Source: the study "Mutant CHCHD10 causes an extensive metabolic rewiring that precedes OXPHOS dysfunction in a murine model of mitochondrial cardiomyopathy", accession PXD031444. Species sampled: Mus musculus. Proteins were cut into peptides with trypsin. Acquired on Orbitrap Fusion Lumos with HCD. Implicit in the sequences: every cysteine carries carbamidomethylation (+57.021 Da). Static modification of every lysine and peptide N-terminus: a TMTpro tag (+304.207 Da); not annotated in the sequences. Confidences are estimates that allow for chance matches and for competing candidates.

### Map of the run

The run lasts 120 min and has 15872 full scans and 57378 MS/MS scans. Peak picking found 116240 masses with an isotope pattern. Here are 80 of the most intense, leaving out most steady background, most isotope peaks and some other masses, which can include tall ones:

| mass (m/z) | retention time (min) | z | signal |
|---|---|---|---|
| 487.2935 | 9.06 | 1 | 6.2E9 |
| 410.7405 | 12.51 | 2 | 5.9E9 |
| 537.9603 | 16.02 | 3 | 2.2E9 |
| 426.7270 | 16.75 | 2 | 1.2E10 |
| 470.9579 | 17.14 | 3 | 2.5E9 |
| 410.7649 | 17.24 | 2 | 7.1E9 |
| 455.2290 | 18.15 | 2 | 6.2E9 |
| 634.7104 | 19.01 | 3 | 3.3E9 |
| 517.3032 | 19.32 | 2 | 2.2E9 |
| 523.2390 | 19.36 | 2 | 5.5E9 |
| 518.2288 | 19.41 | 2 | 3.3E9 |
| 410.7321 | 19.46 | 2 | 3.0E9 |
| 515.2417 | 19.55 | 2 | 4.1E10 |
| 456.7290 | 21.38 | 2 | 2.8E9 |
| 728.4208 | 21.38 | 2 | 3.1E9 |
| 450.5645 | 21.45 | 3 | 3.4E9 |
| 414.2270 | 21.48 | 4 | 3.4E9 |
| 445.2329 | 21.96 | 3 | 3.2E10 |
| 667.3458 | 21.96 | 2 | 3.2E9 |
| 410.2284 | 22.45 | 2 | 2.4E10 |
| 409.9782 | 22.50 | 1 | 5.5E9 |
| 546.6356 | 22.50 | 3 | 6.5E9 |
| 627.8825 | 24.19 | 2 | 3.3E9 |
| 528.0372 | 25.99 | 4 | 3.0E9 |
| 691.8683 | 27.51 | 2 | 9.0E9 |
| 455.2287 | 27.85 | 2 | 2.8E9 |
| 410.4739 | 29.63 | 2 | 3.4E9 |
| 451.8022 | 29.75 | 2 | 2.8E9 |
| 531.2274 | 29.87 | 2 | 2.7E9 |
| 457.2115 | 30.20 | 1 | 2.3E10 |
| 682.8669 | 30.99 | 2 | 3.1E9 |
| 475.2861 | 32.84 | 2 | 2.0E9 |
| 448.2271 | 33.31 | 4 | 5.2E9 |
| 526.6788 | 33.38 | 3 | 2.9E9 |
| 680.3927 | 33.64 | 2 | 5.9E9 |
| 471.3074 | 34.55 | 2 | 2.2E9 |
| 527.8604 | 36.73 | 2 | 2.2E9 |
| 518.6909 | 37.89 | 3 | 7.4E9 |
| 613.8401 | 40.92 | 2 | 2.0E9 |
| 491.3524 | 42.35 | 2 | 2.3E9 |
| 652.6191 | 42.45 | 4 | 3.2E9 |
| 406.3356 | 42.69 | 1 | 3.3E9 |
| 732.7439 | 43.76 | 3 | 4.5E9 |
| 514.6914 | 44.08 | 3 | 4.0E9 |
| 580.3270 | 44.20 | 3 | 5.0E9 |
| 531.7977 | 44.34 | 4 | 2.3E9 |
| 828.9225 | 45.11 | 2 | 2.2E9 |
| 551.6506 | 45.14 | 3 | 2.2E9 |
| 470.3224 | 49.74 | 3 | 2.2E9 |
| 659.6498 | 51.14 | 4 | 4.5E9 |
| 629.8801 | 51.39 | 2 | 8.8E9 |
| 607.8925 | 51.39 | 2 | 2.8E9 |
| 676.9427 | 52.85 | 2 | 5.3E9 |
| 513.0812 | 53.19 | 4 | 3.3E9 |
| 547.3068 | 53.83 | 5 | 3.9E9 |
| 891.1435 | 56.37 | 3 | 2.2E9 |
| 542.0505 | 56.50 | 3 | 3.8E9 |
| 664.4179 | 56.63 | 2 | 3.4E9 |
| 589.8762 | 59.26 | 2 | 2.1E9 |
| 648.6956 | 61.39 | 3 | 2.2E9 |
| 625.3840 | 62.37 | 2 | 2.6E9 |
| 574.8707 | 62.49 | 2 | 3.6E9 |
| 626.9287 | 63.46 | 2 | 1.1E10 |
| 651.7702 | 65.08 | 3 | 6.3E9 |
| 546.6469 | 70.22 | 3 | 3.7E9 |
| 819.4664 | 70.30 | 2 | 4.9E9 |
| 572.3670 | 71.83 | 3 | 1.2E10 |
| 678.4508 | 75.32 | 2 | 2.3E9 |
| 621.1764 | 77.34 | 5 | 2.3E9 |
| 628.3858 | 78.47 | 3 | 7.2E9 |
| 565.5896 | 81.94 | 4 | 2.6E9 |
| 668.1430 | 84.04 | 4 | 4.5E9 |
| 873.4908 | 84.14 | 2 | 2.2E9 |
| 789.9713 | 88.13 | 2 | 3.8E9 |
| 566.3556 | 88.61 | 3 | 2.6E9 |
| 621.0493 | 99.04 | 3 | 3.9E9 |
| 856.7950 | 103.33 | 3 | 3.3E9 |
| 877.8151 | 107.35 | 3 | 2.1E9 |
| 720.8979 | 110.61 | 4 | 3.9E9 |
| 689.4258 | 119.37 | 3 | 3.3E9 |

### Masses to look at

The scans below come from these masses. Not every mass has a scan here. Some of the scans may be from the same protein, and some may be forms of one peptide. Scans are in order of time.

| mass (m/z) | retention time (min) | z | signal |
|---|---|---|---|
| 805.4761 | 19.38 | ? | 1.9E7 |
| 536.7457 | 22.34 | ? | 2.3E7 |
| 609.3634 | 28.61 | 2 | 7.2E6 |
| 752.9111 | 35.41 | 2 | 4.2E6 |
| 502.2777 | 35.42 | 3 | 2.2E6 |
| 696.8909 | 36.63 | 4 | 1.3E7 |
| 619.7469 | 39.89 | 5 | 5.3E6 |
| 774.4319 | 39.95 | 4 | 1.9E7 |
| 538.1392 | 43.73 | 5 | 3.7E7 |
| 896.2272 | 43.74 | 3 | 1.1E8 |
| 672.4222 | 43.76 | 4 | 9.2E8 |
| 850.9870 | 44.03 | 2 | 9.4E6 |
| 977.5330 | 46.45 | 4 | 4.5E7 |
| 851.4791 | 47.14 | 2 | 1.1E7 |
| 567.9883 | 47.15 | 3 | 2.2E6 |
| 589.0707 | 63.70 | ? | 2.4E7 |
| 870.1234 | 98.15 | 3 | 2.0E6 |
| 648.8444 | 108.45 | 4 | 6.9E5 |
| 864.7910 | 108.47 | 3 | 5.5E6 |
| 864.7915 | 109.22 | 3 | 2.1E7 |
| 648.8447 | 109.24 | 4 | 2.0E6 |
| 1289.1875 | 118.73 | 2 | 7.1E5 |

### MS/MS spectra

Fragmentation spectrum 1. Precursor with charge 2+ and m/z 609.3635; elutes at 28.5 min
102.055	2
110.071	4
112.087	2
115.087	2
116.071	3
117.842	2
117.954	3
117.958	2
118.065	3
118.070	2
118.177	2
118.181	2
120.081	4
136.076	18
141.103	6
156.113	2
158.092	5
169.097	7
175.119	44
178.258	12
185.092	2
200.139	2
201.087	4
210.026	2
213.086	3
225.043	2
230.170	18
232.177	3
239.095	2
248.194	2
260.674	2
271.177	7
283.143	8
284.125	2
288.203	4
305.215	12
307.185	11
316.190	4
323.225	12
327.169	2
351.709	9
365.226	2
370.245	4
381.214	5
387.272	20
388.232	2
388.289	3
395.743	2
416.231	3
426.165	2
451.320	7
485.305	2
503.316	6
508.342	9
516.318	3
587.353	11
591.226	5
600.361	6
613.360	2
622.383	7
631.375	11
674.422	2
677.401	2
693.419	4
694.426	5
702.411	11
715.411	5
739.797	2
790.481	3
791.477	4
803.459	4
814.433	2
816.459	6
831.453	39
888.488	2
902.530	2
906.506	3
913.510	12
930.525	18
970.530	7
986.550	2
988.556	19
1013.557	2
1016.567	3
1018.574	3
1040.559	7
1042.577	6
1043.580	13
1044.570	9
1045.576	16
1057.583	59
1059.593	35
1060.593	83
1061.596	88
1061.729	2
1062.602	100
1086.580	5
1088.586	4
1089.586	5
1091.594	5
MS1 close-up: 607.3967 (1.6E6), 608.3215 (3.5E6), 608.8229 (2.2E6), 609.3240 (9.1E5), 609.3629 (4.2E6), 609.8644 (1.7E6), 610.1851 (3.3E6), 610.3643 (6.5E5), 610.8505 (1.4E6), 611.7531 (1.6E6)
Ranked matches: {"PTQAEVLR": 0.99}
Fragment ions:
175.12 → y1+
288.20 → y2+
387.27 → y3+
516.32 → y4+
587.35 → y5+
715.41 → y6+
816.46 → y7+
503.32 → b2+
631.38 → b3+
702.41 → b4+
831.45 → b5+
930.53 → b6+
158.09 → y1-NH3+
271.18 → y2-NH3+
370.25 → y3-NH3+
485.31 → b2-H2O+
613.36 → b3-H2O+
814.43 → b5-NH3+
674.42 → a4+
803.46 → a5+
902.53 → a6+
600.36 → prec-H2O++
102.06 → Imm-E
112.09 → Imm-R-NH3
305.22 → whole tag

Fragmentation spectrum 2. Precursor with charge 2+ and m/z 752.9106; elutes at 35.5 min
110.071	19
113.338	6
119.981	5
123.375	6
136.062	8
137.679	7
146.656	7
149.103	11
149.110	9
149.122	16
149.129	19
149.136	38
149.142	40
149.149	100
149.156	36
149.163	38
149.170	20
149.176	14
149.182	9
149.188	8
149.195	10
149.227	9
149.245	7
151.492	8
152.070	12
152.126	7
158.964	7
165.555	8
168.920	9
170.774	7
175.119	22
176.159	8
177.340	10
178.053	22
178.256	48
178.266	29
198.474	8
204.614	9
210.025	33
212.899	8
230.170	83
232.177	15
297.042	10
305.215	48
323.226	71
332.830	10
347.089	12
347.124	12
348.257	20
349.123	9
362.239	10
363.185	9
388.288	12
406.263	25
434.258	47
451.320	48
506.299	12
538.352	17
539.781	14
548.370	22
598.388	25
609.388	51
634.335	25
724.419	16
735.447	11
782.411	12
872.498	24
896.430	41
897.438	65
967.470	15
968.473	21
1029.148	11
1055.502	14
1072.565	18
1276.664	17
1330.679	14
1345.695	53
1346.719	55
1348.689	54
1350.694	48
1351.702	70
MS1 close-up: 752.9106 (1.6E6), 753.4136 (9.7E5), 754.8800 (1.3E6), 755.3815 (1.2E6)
Ranked matches: {"EAEFDASK": 0.99}
Fragment ions:
451.32 → y1+
538.35 → y2+
609.39 → y3+
724.42 → y4+
434.26 → b1+
634.34 → b3+
896.43 → b5+
967.47 → b6+
406.26 → a1+
305.22 → whole tag

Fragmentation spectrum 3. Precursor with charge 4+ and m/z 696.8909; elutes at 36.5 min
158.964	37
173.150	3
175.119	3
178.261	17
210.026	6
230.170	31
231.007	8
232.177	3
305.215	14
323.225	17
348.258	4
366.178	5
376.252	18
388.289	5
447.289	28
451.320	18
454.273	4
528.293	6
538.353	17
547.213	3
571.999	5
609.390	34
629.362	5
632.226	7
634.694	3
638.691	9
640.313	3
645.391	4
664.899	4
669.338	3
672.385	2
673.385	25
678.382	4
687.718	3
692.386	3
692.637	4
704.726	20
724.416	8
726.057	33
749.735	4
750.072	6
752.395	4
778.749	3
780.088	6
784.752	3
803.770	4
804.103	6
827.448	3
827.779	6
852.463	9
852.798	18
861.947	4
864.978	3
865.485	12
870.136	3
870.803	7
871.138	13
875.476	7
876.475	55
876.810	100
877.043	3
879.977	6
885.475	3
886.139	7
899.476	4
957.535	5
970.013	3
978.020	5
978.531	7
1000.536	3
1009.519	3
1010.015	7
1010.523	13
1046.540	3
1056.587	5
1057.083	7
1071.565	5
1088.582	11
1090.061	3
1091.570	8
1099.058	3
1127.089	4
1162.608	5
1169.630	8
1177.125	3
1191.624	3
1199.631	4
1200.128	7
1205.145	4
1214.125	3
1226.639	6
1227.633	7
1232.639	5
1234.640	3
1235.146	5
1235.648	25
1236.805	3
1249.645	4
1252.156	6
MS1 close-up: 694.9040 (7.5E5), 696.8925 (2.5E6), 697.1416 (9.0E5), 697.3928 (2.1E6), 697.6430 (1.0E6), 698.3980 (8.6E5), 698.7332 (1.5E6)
Relative to scan 2, this peptide measures about 1279.73 Da heavier. Recurring here: scan 2's y1+, y2+, y3+ and y4+.
Ranked matches: {"AAPEPERPKEAEFDASK": 0.99}
Fragment ions:
451.32 → y1+
538.35 → y2+
609.39 → y3+
724.42 → y4+
1000.54 → y6+
1071.57 → y7+
865.49 → y10++
629.36 → y11+++
1056.59 → y13++
704.73 → y13+++
1169.63 → y15++
780.09 → y15+++
1205.15 → y16++
803.77 → y16+++
376.25 → b1+
447.29 → b2+
673.39 → b4+
899.48 → b6+
528.29 → b7++
572.00 → b10+++
957.54 → b12++
638.69 → b12+++
687.72 → b13+++
1088.58 → b14++
726.06 → b14+++
749.74 → b15+++
778.75 → b16+++
348.26 → a1+
645.39 → a4+
692.39 → prec-H2O++++
692.64 → prec-NH3++++
305.22 → whole tag
750.07 → b15+++ 13C
804.10 → y16+++ 13C
1057.08 → y13++ 13C

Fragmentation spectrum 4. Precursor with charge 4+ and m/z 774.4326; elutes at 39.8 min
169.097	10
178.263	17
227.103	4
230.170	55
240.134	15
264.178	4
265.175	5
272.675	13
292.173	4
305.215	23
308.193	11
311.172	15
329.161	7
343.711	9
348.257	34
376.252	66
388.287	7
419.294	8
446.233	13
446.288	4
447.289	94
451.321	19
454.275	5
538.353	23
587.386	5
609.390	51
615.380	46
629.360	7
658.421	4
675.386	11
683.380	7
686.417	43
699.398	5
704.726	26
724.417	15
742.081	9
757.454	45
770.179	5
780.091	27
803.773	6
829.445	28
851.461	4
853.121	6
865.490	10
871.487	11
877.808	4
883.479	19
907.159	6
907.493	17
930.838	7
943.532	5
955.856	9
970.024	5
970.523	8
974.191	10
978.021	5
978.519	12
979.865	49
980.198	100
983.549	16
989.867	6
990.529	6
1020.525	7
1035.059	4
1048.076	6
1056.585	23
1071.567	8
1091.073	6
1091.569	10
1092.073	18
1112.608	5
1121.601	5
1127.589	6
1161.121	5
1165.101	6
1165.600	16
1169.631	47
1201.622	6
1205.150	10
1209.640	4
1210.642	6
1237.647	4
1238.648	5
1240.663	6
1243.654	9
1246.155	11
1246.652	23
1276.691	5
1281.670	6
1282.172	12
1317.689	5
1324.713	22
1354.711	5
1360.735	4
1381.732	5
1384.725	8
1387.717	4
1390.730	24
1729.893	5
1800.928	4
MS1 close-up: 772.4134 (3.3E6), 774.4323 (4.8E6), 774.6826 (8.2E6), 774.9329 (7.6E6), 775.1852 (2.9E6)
Relative to scan 3, this peptide measures about 310.17 Da heavier. Shared peaks include scan 3's y10++, y11+++, y13++, y13+++, y15++, y15+++, y16++ and y16+++. Moved by the same mass, divided by the ion's charge: that scan's b4+ to 983.55 (b8+ here), b6+ to 1209.64 (b10+ here), b7++ to 683.38 (b11++ here), b10+++ to 675.39 (b14+++ here), b12++ to 1112.61 (b16++ here).
Ranked matches: {"AAPAAAPEPERPKEAEFDASK": 0.99}
Fragment ions:
451.32 → y1+
538.35 → y2+
609.39 → y3+
724.42 → y4+
871.49 → y5+
1071.57 → y7+
865.49 → y10++
943.53 → y11++
629.36 → y11+++
1056.59 → y13++
704.73 → y13+++
1169.63 → y15++
780.09 → y15+++
1205.15 → y16++
803.77 → y16+++
1240.66 → y17++
1324.71 → y19++
883.48 → y19+++
907.16 → y20+++
376.25 → b1+
447.29 → b2+
615.38 → b4+
686.42 → b5+
757.45 → b6+
983.55 → b8+
1209.64 → b10+
683.38 → b11++
675.39 → b14+++
1112.61 → b16++
742.08 → b16+++
1243.65 → b18++
829.45 → b18+++
853.12 → b19+++
1161.12 → y15-NH3++
348.26 → a1+
419.29 → a2+
587.39 → a4+
658.42 → a5+
770.18 → prec-NH3++++
169.10 → internal AP
227.10 → internal PE
240.13 → internal APA
311.17 → internal APAA
305.22 → whole tag
907.49 → y20+++ 13C

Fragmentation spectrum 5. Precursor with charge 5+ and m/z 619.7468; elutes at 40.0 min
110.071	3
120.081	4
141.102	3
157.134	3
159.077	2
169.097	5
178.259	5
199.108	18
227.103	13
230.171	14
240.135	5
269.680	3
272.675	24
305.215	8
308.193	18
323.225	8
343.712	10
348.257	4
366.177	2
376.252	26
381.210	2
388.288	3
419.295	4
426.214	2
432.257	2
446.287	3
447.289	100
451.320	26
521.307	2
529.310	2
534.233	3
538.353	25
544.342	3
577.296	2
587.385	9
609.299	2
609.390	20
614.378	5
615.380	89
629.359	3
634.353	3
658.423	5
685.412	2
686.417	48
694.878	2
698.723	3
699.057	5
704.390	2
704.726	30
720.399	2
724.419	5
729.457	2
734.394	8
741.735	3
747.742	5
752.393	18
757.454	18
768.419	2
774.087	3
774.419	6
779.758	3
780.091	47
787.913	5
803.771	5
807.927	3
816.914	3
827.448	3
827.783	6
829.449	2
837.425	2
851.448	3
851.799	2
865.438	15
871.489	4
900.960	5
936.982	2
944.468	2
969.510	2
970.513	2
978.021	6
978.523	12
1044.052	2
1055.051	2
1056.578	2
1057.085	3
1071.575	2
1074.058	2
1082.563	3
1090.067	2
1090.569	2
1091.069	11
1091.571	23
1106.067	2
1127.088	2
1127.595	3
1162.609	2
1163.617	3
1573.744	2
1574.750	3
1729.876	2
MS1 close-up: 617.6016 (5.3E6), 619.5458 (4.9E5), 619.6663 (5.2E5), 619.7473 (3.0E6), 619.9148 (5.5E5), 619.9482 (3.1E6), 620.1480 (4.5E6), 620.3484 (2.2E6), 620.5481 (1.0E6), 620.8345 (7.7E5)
Same neutral mass as scan 4, in a different charge state and at about the same time. Recurring here: that scan's y4+, y5+, y7+, y11+++, y13++, y13+++, y15+++ and y16+++.
Ranked matches: {"AAPAAAPEPERPKEAEFDASK": 0.99}
Fragment ions:
451.32 → y1+
538.35 → y2+
269.68 → y2++
609.39 → y3+
724.42 → y4+
871.49 → y5+
1071.58 → y7+
629.36 → y11+++
1056.58 → y13++
704.73 → y13+++
747.74 → y14+++
780.09 → y15+++
803.77 → y16+++
827.45 → y17+++
376.25 → b1+
447.29 → b2+
544.34 → b3+
615.38 → b4+
686.42 → b5+
757.45 → b6+
829.45 → b18+++
348.26 → a1+
419.30 → a2+
587.39 → a4+
658.42 → a5+
729.46 → a6+
141.10 → internal AP-CO
159.08 → internal AS
169.10 → internal AP
199.11 → internal PE-CO
227.10 → internal PE
240.14 → internal APA
609.30 → internal PEPER
120.08 → Imm-F
305.22 → whole tag
827.78 → y17+++ 13C
1057.09 → y13++ 13C

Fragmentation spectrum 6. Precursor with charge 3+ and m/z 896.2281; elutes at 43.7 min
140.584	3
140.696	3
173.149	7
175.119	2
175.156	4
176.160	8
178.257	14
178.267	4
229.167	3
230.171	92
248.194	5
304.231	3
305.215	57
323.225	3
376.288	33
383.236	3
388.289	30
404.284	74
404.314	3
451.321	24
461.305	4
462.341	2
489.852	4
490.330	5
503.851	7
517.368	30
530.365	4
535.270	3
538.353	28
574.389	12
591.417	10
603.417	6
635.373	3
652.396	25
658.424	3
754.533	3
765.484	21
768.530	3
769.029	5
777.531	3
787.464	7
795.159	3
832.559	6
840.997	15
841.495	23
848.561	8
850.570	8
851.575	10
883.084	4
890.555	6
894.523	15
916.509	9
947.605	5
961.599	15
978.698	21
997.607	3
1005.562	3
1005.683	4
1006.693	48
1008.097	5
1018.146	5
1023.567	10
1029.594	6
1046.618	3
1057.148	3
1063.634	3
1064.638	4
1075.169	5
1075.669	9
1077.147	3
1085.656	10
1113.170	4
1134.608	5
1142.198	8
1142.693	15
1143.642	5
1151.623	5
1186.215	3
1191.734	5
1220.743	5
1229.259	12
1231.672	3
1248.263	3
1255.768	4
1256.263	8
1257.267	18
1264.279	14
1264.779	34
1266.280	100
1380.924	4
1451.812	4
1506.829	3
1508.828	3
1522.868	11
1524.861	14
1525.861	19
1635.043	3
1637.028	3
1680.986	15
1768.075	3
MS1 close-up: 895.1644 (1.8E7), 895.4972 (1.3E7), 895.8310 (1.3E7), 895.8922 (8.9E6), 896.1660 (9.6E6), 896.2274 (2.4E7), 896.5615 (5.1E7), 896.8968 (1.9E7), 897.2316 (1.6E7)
Ranked matches: {"VLGKPKQEELNSK": 0.99}
Fragment ions:
451.32 → y1+
538.35 → y2+
652.40 → y3+
765.48 → y4+
894.52 → y5+
1023.57 → y6+
1151.62 → y7+
1680.99 → y9+
841.00 → y9++
1057.15 → y10++
1085.66 → y11++
1142.20 → y12++
404.28 → b1+
517.37 → b2+
574.39 → b3+
1006.69 → b4+
503.85 → b4++
768.53 → b6++
832.56 → b7++
961.60 → b9++
1018.15 → b10++
1075.17 → b11++
635.37 → y3-NH3+
1005.56 → y6-H2O+
1134.61 → y7-NH3+
1077.15 → y11-NH3++
376.29 → a1+
978.70 → a4+
890.56 → prec-NH3+++
603.42 → internal LGK
658.42 → internal PKQ
787.46 → internal PKQE
916.51 → internal PKQEE
1029.59 → internal PKQEEL
305.22 → whole tag
769.03 → b6++ 13C
841.50 → y9++ 13C
1075.67 → b11++ 13C
1142.69 → y12++ 13C

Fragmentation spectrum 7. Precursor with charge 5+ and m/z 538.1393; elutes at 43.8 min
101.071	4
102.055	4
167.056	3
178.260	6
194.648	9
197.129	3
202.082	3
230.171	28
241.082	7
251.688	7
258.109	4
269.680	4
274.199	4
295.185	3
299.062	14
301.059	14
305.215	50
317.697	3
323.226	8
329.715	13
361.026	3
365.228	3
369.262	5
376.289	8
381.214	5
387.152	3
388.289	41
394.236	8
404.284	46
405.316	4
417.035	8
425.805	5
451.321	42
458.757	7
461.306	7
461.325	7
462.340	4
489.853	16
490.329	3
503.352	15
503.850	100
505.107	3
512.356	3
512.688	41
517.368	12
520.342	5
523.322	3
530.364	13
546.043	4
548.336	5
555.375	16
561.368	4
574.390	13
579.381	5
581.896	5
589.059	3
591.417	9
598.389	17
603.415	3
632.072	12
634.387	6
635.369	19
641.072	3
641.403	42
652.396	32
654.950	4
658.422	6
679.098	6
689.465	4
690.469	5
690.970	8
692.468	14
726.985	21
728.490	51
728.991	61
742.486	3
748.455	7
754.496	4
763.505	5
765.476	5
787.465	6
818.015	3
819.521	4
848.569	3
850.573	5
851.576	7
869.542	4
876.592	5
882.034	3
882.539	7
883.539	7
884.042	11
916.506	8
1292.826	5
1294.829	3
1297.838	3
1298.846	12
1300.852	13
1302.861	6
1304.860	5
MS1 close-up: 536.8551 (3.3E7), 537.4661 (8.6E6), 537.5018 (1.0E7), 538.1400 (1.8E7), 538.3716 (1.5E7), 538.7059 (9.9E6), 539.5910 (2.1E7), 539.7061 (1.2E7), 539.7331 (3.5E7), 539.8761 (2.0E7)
Same neutral mass as scan 6, in a different charge state and at about the same time. The peaks in common include that scan's b1+, b2+, b3+, b4++, y1+, y3+ and y4+.
Ranked matches: {"VLGKPKQEELNSK": 0.99}
Fragment ions:
451.32 → y1+
269.68 → y2++
652.40 → y3+
765.48 → y4+
404.28 → b1+
517.37 → b2+
574.39 → b3+
503.85 → b4++
512.69 → b6+++
555.38 → b7+++
598.39 → b8+++
641.40 → b9+++
679.10 → b10+++
520.34 → y2-H2O+
634.39 → y3-H2O+
635.37 → y3-NH3+
317.70 → y3-H2O++
748.46 → y4-NH3+
376.29 → a1+
387.15 → internal QEE
603.42 → internal LGK
658.42 → internal PKQ
787.47 → internal PKQE
916.51 → internal PKQEE
101.07 → Imm-Q
102.06 → Imm-E
305.22 → whole tag

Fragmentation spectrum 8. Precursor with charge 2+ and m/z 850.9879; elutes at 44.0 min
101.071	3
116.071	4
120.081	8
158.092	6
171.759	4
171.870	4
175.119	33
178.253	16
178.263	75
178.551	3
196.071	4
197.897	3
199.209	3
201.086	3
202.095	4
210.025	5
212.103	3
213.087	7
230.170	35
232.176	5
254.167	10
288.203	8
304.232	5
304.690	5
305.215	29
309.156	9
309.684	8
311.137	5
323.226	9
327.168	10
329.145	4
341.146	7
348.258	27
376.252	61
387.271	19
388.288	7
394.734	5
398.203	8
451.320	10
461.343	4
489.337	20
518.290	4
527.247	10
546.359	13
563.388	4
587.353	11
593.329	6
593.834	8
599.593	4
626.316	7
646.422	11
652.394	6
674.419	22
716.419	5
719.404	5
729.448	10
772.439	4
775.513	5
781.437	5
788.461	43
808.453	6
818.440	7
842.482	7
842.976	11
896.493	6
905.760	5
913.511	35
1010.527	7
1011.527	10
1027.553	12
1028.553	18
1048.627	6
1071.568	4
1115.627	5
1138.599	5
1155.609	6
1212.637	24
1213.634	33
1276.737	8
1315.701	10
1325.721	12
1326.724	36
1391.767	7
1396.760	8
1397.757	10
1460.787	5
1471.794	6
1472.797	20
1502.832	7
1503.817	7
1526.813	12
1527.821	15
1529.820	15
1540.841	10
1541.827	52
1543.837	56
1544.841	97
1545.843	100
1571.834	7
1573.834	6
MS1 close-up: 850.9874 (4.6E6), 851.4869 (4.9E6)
Compared with scan 1, this peptide measures about 483.25 Da heavier. The peaks in common include scan 1's y1+, y2+, y3+ and y5+.
Ranked matches: {"ALGQNPTQAEVLR": 0.99}
Fragment ions:
175.12 → y1+
288.20 → y2+
387.27 → y3+
587.35 → y5+
913.51 → y8+
1027.55 → y9+
1155.61 → y10+
1212.64 → y11+
1325.72 → y12+
376.25 → b1+
489.34 → b2+
546.36 → b3+
674.42 → b4+
788.46 → b5+
158.09 → y1-NH3+
896.49 → y8-NH3+
1010.53 → y9-NH3+
348.26 → a1+
461.34 → a2+
646.42 → a4+
309.16 → internal PTQ-H2O
311.14 → internal QAE-H2O
327.17 → internal PTQ
329.15 → internal QAE
398.20 → internal PTQA
527.25 → internal PTQAE
626.32 → internal PTQAEV
101.07 → Imm-Q
305.22 → whole tag
1213.63 → y11+ 13C

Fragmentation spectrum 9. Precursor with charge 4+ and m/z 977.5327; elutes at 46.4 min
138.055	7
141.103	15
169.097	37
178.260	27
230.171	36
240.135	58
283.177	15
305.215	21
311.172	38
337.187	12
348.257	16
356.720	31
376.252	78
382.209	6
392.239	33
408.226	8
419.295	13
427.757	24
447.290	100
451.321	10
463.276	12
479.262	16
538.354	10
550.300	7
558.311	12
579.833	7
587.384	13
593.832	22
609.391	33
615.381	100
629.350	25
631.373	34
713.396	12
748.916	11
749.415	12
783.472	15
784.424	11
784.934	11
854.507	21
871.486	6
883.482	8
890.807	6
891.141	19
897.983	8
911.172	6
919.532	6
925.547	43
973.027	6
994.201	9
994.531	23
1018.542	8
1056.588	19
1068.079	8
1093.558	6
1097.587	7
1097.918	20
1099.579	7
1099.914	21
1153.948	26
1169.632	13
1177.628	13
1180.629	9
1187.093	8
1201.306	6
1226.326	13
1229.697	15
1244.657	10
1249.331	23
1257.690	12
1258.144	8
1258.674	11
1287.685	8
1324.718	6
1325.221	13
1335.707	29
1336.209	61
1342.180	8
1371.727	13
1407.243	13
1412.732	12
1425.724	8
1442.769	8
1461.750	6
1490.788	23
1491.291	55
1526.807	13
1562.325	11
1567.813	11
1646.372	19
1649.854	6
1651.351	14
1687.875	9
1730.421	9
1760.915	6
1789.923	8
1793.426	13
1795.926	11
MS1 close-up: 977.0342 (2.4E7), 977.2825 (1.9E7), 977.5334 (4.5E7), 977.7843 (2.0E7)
Ranked matches: no confident match

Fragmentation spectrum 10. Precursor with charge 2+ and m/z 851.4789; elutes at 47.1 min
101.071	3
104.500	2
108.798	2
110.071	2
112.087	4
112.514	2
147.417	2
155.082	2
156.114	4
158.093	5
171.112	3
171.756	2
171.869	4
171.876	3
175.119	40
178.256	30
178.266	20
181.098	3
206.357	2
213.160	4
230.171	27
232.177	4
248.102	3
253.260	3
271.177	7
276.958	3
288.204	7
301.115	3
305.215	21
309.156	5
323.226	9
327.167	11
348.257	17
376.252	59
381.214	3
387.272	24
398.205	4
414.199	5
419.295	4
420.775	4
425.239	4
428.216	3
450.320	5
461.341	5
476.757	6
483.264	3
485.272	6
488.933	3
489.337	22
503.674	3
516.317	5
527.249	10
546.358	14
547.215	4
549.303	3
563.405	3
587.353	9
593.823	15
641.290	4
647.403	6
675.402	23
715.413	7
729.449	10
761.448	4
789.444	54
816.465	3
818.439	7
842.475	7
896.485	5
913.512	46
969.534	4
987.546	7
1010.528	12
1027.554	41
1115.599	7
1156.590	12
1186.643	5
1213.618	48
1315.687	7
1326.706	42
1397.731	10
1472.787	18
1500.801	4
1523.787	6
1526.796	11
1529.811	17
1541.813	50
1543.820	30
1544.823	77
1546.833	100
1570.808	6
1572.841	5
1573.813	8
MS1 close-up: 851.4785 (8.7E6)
Against scan 8, the neutral mass is about 0.98 Da heavier. Recurring here: scan 8's b2+, b3+, y1+, y2+, y3+, y5+, y8+ and y9+. Shifted by that mass: that scan's b4+ to 675.40, b5+ to 789.44, y10+ to 1156.59, y11+ to 1213.62, y12+ to 1326.71.
Ranked matches: {"ALGQ(+0.98)NPTQAEVLR": 0.99}
Fragment ions:
175.12 → y1+
288.20 → y2+
387.27 → y3+
516.32 → y4+
587.35 → y5+
715.41 → y6+
816.47 → y7+
913.51 → y8+
1027.55 → y9+
1156.59 → y10+
1213.62 → y11+
1326.71 → y12+
376.25 → b1+
489.34 → b2+
546.36 → b3+
675.40 → b4+
789.44 → b5+
987.55 → b7+
1115.60 → b8+
1186.64 → b9+
1315.69 → b10+
158.09 → y1-NH3+
271.18 → y2-NH3+
896.49 → y8-NH3+
1010.53 → y9-NH3+
969.53 → b7-H2O+
1397.73 → b11-NH3+
348.26 → a1+
461.34 → a2+
647.40 → a4+
761.45 → a5+
842.48 → prec-H2O++
171.11 → internal LG
213.16 → internal VL
301.12 → internal GQ(+0.98)N
309.16 → internal PTQ-H2O
327.17 → internal PTQ
398.21 → internal PTQA
414.20 → internal LGQ(+0.98)N
428.22 → internal QAEV
527.25 → internal PTQAE
101.07 → Imm-Q
112.09 → Imm-R-NH3
305.22 → whole tag

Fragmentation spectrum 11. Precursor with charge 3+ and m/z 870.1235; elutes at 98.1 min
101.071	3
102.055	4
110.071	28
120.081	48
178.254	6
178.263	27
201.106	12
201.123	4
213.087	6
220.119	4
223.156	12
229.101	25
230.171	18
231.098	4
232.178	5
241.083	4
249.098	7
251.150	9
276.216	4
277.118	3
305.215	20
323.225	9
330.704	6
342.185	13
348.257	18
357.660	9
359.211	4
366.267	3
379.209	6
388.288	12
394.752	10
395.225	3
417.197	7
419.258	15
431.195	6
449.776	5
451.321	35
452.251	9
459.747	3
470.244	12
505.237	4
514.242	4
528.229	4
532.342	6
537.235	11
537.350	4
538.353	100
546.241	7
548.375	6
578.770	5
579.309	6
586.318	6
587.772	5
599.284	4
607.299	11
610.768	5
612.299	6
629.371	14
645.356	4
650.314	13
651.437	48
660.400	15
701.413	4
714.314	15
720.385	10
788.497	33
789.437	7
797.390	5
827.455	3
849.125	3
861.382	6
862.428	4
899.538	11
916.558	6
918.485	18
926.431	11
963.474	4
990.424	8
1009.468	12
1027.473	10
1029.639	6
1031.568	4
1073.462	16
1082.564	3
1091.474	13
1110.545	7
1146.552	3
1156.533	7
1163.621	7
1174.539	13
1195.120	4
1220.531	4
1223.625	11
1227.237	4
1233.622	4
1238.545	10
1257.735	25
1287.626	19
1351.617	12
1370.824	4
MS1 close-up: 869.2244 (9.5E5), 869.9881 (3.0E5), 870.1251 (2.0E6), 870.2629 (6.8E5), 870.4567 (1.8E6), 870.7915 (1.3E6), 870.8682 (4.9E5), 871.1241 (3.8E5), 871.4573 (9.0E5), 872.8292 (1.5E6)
Ranked matches: {"M(+15.99)M(+15.99)DFETFLPMLQHISK": 0.99}
Fragment ions:
451.32 → y1+
538.35 → y2+
651.44 → y3+
788.50 → y4+
394.75 → y4++
916.56 → y5+
1029.64 → y6+
1257.74 → y8+
629.37 → y8++
1370.82 → y9+
452.25 → b1+
599.28 → b2+
714.31 → b3+
861.38 → b4+
990.42 → b5+
1091.47 → b6+
1238.55 → b7+
1351.62 → b8+
449.78 → y5-H2O++
650.31 → b3-CH4SO+
926.43 → b5-CH4SO+
1027.47 → b6-CH4SO+
1073.46 → b6-H2O+
1174.54 → b7-CH4SO+
1220.53 → b7-H2O+
1287.63 → b8-CH4SO+
201.11 → internal PM-CO
201.12 → internal IS
213.09 → internal ET-H2O
223.16 → internal HI-CO
229.10 → internal PM
231.10 → internal ET
251.15 → internal HI
277.12 → internal FE
342.19 → internal LPM
379.21 → internal LQH
470.24 → internal PMLQ
607.30 → internal PMLQH
720.39 → internal PMLQHI
101.07 → Imm-Q
102.06 → Imm-E
110.07 → Imm-H
120.08 → Imm-F
305.22 → whole tag

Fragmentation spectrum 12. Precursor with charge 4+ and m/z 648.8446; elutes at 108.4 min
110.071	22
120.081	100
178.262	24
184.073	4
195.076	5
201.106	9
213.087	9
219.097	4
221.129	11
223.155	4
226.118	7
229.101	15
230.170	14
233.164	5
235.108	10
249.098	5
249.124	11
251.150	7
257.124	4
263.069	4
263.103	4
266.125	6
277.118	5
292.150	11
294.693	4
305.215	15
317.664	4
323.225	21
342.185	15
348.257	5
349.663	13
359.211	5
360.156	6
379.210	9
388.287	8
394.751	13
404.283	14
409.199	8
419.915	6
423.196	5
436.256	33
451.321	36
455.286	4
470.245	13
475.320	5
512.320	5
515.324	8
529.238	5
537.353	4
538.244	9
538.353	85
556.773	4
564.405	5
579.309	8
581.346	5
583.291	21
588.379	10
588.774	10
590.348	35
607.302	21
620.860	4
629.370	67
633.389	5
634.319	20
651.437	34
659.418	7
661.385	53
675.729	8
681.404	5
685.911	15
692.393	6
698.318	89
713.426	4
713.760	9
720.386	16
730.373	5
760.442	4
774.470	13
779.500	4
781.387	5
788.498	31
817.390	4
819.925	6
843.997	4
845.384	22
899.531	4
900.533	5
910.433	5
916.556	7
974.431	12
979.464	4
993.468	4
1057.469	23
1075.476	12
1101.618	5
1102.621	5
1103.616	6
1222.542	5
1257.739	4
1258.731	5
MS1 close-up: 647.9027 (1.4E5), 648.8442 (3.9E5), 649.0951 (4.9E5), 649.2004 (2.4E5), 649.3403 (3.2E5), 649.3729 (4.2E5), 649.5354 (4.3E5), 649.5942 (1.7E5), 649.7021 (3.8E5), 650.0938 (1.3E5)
Compared with scan 11, this peptide measures about 16.00 Da lighter. Shared peaks include that scan's y1+, y2+, y3+, y4+, y4++, y5+, y8+ and y8++. Moved by the same mass: scan 11's b1+ to 436.26, b2+ to 583.29, b3+ to 698.32, b4+ to 845.38, b5+ to 974.43.
Ranked matches: {"MM(+15.99)DFETFLPMLQHISK": 0.95}
Fragment ions:
451.32 → y1+
538.35 → y2+
651.44 → y3+
788.50 → y4+
394.75 → y4++
916.56 → y5+
515.32 → y6++
1257.74 → y8+
629.37 → y8++
419.92 → y8+++
685.91 → y9++
436.26 → b1+
583.29 → b2+
698.32 → b3+
845.38 → b4+
974.43 → b5+
1075.48 → b6+
1222.54 → b7+
899.53 → y5-NH3+
620.86 → y8-NH3++
634.32 → b3-CH4SO+
781.39 → b4-CH4SO+
910.43 → b5-CH4SO+
1057.47 → b6-H2O+
817.39 → a4+
201.11 → internal PM-CO
221.13 → internal TF-CO
223.16 → internal HI-CO
229.10 → internal PM
235.11 → internal DF-CO
249.12 → internal TF
251.15 → internal HI
263.07 → internal M(+15.99)D
263.10 → internal DF
266.13 → internal QH
277.12 → internal FE
342.19 → internal LPM
379.21 → internal LQH
470.25 → internal PMLQ
607.30 → internal PMLQH
720.39 → internal PMLQHI
110.07 → Imm-H
120.08 → Imm-F
305.22 → whole tag
1258.73 → y8+ 13C

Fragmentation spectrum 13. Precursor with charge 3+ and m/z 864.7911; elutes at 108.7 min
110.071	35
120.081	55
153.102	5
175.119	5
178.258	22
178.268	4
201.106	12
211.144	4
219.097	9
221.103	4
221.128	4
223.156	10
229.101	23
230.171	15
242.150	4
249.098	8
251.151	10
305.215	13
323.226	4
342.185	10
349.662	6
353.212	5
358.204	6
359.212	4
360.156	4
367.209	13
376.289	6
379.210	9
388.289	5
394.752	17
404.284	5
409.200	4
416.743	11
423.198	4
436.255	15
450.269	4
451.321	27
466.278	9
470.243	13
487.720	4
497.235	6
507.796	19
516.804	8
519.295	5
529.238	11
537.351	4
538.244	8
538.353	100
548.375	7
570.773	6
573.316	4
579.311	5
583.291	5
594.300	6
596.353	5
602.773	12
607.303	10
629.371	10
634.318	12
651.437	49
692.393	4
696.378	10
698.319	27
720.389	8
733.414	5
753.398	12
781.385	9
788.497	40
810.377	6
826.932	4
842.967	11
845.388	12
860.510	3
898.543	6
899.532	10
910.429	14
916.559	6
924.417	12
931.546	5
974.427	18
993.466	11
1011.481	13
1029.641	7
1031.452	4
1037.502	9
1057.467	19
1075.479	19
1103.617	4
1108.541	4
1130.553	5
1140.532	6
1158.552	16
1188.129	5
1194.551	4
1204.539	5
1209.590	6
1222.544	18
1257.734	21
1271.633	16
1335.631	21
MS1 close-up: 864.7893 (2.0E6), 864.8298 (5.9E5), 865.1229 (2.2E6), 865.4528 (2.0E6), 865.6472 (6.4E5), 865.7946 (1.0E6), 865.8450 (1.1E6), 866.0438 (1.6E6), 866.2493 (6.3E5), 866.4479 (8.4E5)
The same neutral mass as scan 12, at another charge and at about the same time. Recurring here: that scan's y1+, y2+, y3+, y4+, y4++, y5+, y8+ and y8++.
Ranked matches: {"MM(+15.99)DFETFLPMLQHISK": 0.95}
Fragment ions:
451.32 → y1+
538.35 → y2+
651.44 → y3+
788.50 → y4+
394.75 → y4++
916.56 → y5+
1029.64 → y6+
1257.73 → y8+
629.37 → y8++
436.26 → b1+
583.29 → b2+
698.32 → b3+
845.39 → b4+
974.43 → b5+
1075.48 → b6+
1222.54 → b7+
1335.63 → b8+
898.54 → y5-H2O+
899.53 → y5-NH3+
450.27 → y5-NH3++
519.30 → b2-CH4SO+
634.32 → b3-CH4SO+
781.39 → b4-CH4SO+
910.43 → b5-CH4SO+
1011.48 → b6-CH4SO+
1057.47 → b6-H2O+
1158.55 → b7-CH4SO+
1204.54 → b7-H2O+
1271.63 → b8-CH4SO+
1194.55 → a7+
201.11 → internal PM-CO
211.14 → internal LP
223.16 → internal HI-CO
229.10 → internal PM
242.15 → internal LQ
251.15 → internal HI
342.19 → internal LPM
379.21 → internal LQH
470.24 → internal PMLQ
607.30 → internal PMLQH
720.39 → internal PMLQHI
110.07 → Imm-H
120.08 → Imm-F
305.22 → whole tag

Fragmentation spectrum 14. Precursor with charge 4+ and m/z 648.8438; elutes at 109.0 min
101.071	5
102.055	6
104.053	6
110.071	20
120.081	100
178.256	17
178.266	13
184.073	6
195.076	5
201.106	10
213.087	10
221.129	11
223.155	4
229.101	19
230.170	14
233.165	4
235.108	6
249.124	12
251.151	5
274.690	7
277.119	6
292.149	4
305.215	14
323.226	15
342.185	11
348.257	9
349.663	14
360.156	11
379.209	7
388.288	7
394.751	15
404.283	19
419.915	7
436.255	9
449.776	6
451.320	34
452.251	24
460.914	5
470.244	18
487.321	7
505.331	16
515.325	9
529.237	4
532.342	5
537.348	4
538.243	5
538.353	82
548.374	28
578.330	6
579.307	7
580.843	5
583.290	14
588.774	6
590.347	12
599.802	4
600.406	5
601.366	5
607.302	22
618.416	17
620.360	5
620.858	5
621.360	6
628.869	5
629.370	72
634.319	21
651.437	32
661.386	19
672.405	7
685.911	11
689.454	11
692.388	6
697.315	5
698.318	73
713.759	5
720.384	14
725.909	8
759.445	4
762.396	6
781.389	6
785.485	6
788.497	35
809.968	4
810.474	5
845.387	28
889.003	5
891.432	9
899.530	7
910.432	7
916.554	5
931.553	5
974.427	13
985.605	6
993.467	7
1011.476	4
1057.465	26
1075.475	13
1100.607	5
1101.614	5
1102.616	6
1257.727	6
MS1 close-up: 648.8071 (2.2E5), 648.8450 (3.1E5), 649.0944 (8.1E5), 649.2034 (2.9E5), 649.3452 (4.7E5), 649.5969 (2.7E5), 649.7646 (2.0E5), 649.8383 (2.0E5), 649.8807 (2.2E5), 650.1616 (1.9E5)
Same precursor as scan 12. A modification may sit on another residue here, which would move the fragments between the two sites. The peaks in common include scan 12's y4+, y4++, y5+, y6++, y8+, y8++, y8+++ and y9++.
Ranked matches: {"M(+15.99)MDFETFLPMLQHISK": 0.60, "MM(+15.99)DFETFLPMLQHISK": 0.40}
Positional isomers that this scan does not fully resolve.
Fragment ions (best match):
451.32 → y1+
538.35 → y2+
651.44 → y3+
788.50 → y4+
394.75 → y4++
916.55 → y5+
515.33 → y6++
580.84 → y7++
1257.73 → y8+
629.37 → y8++
419.92 → y8+++
685.91 → y9++
759.45 → y10++
809.97 → y11++
452.25 → b1+
583.29 → b2+
698.32 → b3+
845.39 → b4+
974.43 → b5+
1075.48 → b6+
899.53 → y5-NH3+
449.78 → y5-H2O++
620.36 → y8-H2O++
620.86 → y8-NH3++
634.32 → b3-CH4SO+
781.39 → b4-CH4SO+
910.43 → b5-CH4SO+
1011.48 → b6-CH4SO+
1057.47 → b6-H2O+
201.11 → internal PM-CO
221.13 → internal TF-CO
223.16 → internal HI-CO
229.10 → internal PM
249.12 → internal TF
251.15 → internal HI
277.12 → internal FE
342.19 → internal LPM
379.21 → internal LQH
470.24 → internal PMLQ
607.30 → internal PMLQH
720.38 → internal PMLQHI
101.07 → Imm-Q
102.06 → Imm-E
104.05 → Imm-M
110.07 → Imm-H
120.08 → Imm-F
305.22 → whole tag
621.36 → y8-NH3++ 13C
810.47 → y11++ 13C

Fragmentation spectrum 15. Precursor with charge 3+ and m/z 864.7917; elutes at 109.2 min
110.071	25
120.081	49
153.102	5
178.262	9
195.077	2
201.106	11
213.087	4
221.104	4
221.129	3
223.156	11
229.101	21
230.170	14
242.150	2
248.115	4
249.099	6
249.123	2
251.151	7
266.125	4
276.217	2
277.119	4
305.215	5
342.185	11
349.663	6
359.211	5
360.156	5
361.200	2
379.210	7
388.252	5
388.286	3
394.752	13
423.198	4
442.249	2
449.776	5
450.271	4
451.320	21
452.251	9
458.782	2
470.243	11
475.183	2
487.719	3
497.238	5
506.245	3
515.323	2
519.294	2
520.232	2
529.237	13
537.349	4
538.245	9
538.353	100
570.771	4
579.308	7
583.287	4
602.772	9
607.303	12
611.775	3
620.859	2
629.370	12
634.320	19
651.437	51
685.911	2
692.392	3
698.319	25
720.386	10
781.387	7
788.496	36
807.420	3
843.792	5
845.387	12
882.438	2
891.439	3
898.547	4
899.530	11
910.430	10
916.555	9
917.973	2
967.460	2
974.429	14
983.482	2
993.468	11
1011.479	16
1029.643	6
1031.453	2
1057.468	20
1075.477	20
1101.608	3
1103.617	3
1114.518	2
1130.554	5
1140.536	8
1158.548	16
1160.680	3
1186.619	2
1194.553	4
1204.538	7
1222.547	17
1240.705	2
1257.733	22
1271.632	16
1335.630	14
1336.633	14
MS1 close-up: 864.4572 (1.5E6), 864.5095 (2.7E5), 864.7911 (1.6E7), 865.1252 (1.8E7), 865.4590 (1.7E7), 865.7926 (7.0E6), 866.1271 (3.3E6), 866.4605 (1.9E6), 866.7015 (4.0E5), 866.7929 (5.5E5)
Same precursor as scan 13. A modification may sit on another residue here, which would move the fragments between the two sites. The peaks in common include scan 13's y2+, y3+, y4+, y4++, y5+, y6+, y8+ and y8++.
Ranked matches: {"M(+15.99)MDFETFLPMLQHISK": 0.95, "MM(+15.99)DFETFLPMLQHISK": 0.05}
Positional isomers that this scan does not fully resolve.
Fragment ions (best match):
451.32 → y1+
538.35 → y2+
651.44 → y3+
788.50 → y4+
394.75 → y4++
916.56 → y5+
458.78 → y5++
1029.64 → y6+
515.32 → y6++
1160.68 → y7+
1257.73 → y8+
629.37 → y8++
685.91 → y9++
452.25 → b1+
583.29 → b2+
698.32 → b3+
845.39 → b4+
974.43 → b5+
1075.48 → b6+
1222.55 → b7+
1335.63 → b8+
898.55 → y5-H2O+
899.53 → y5-NH3+
449.78 → y5-H2O++
450.27 → y5-NH3++
1240.71 → y8-NH3+
620.86 → y8-NH3++
519.29 → b2-CH4SO+
634.32 → b3-CH4SO+
781.39 → b4-CH4SO+
910.43 → b5-CH4SO+
1011.48 → b6-CH4SO+
1057.47 → b6-H2O+
1158.55 → b7-CH4SO+
1204.54 → b7-H2O+
1271.63 → b8-CH4SO+
1194.55 → a7+
201.11 → internal PM-CO
221.13 → internal TF-CO
223.16 → internal HI-CO
229.10 → internal PM
242.15 → internal LQ
249.12 → internal TF
251.15 → internal HI
266.13 → internal QH
277.12 → internal FE
342.19 → internal LPM
379.21 → internal LQH
470.24 → internal PMLQ
607.30 → internal PMLQH
720.39 → internal PMLQHI
110.07 → Imm-H
120.08 → Imm-F
305.22 → whole tag
1336.63 → b8+ 13C

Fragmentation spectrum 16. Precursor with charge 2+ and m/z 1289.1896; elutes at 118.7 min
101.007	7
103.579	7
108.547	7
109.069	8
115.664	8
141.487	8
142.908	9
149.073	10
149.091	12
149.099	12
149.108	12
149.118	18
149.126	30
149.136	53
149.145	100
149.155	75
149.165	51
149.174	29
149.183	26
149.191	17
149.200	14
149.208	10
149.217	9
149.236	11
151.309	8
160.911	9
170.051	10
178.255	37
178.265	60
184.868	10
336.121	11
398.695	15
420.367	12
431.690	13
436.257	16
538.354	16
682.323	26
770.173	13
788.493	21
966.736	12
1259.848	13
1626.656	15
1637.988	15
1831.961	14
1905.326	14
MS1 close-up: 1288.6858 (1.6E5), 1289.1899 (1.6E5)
Ranked matches: {"MMDFETFLPMLQHISK via the M+1 peak": 0.60, "anything else": 0.40}
Fragment ions:
538.35 → y2+
788.49 → y4+
436.26 → b1+
682.32 → b3+

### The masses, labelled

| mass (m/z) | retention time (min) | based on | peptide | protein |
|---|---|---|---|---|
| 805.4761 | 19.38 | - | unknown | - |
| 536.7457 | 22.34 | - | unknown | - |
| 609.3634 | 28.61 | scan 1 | PTQAEVLR | Myl3 |
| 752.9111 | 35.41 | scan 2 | EAEFDASK | Myl3 |
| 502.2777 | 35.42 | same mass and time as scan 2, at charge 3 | EAEFDASK | Myl3 |
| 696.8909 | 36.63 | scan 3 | AAPEPERPKEAEFDASK | Myl3 |
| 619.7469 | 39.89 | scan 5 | AAPAAAPEPERPKEAEFDASK | Myl3 |
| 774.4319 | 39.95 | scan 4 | AAPAAAPEPERPKEAEFDASK | Myl3 |
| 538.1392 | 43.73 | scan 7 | VLGKPKQEELNSK | Myl3 |
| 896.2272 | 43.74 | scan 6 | VLGKPKQEELNSK | Myl3 |
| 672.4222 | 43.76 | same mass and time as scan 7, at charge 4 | VLGKPKQEELNSK | Myl3 |
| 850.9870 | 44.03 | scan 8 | ALGQNPTQAEVLR | Myl3 |
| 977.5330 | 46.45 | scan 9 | unknown | - |
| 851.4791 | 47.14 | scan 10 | ALGQ(+0.98)NPTQAEVLR | Myl3 |
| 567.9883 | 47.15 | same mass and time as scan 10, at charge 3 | ALGQ(+0.98)NPTQAEVLR | Myl3 |
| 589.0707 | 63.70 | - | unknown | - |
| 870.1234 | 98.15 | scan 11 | M(+15.99)M(+15.99)DFETFLPMLQHISK | Myl3 |
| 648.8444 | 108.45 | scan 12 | MM(+15.99)DFETFLPMLQHISK | Myl3 |
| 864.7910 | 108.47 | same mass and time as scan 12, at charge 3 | MM(+15.99)DFETFLPMLQHISK | Myl3 |
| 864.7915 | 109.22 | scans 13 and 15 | MM(+15.99)DFETFLPMLQHISK | Myl3 |
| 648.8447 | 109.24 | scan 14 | M(+15.99)MDFETFLPMLQHISK (site uncertain) | Myl3 |
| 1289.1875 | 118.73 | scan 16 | MMDFETFLPMLQHISK via the M+1 peak (uncertain) | Myl3, if the peptide is right |

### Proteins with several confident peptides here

- Scans 1, 2, 3, 4, 5, 6, 7, 8, 10, 11, 12, 13, 14 and 15: 7 peptides of Myosin light chain 3 (Myl3, P09542). These scans cover residues 30-50 and 91-132 of its 204 residues. Scan 16 may belong here too.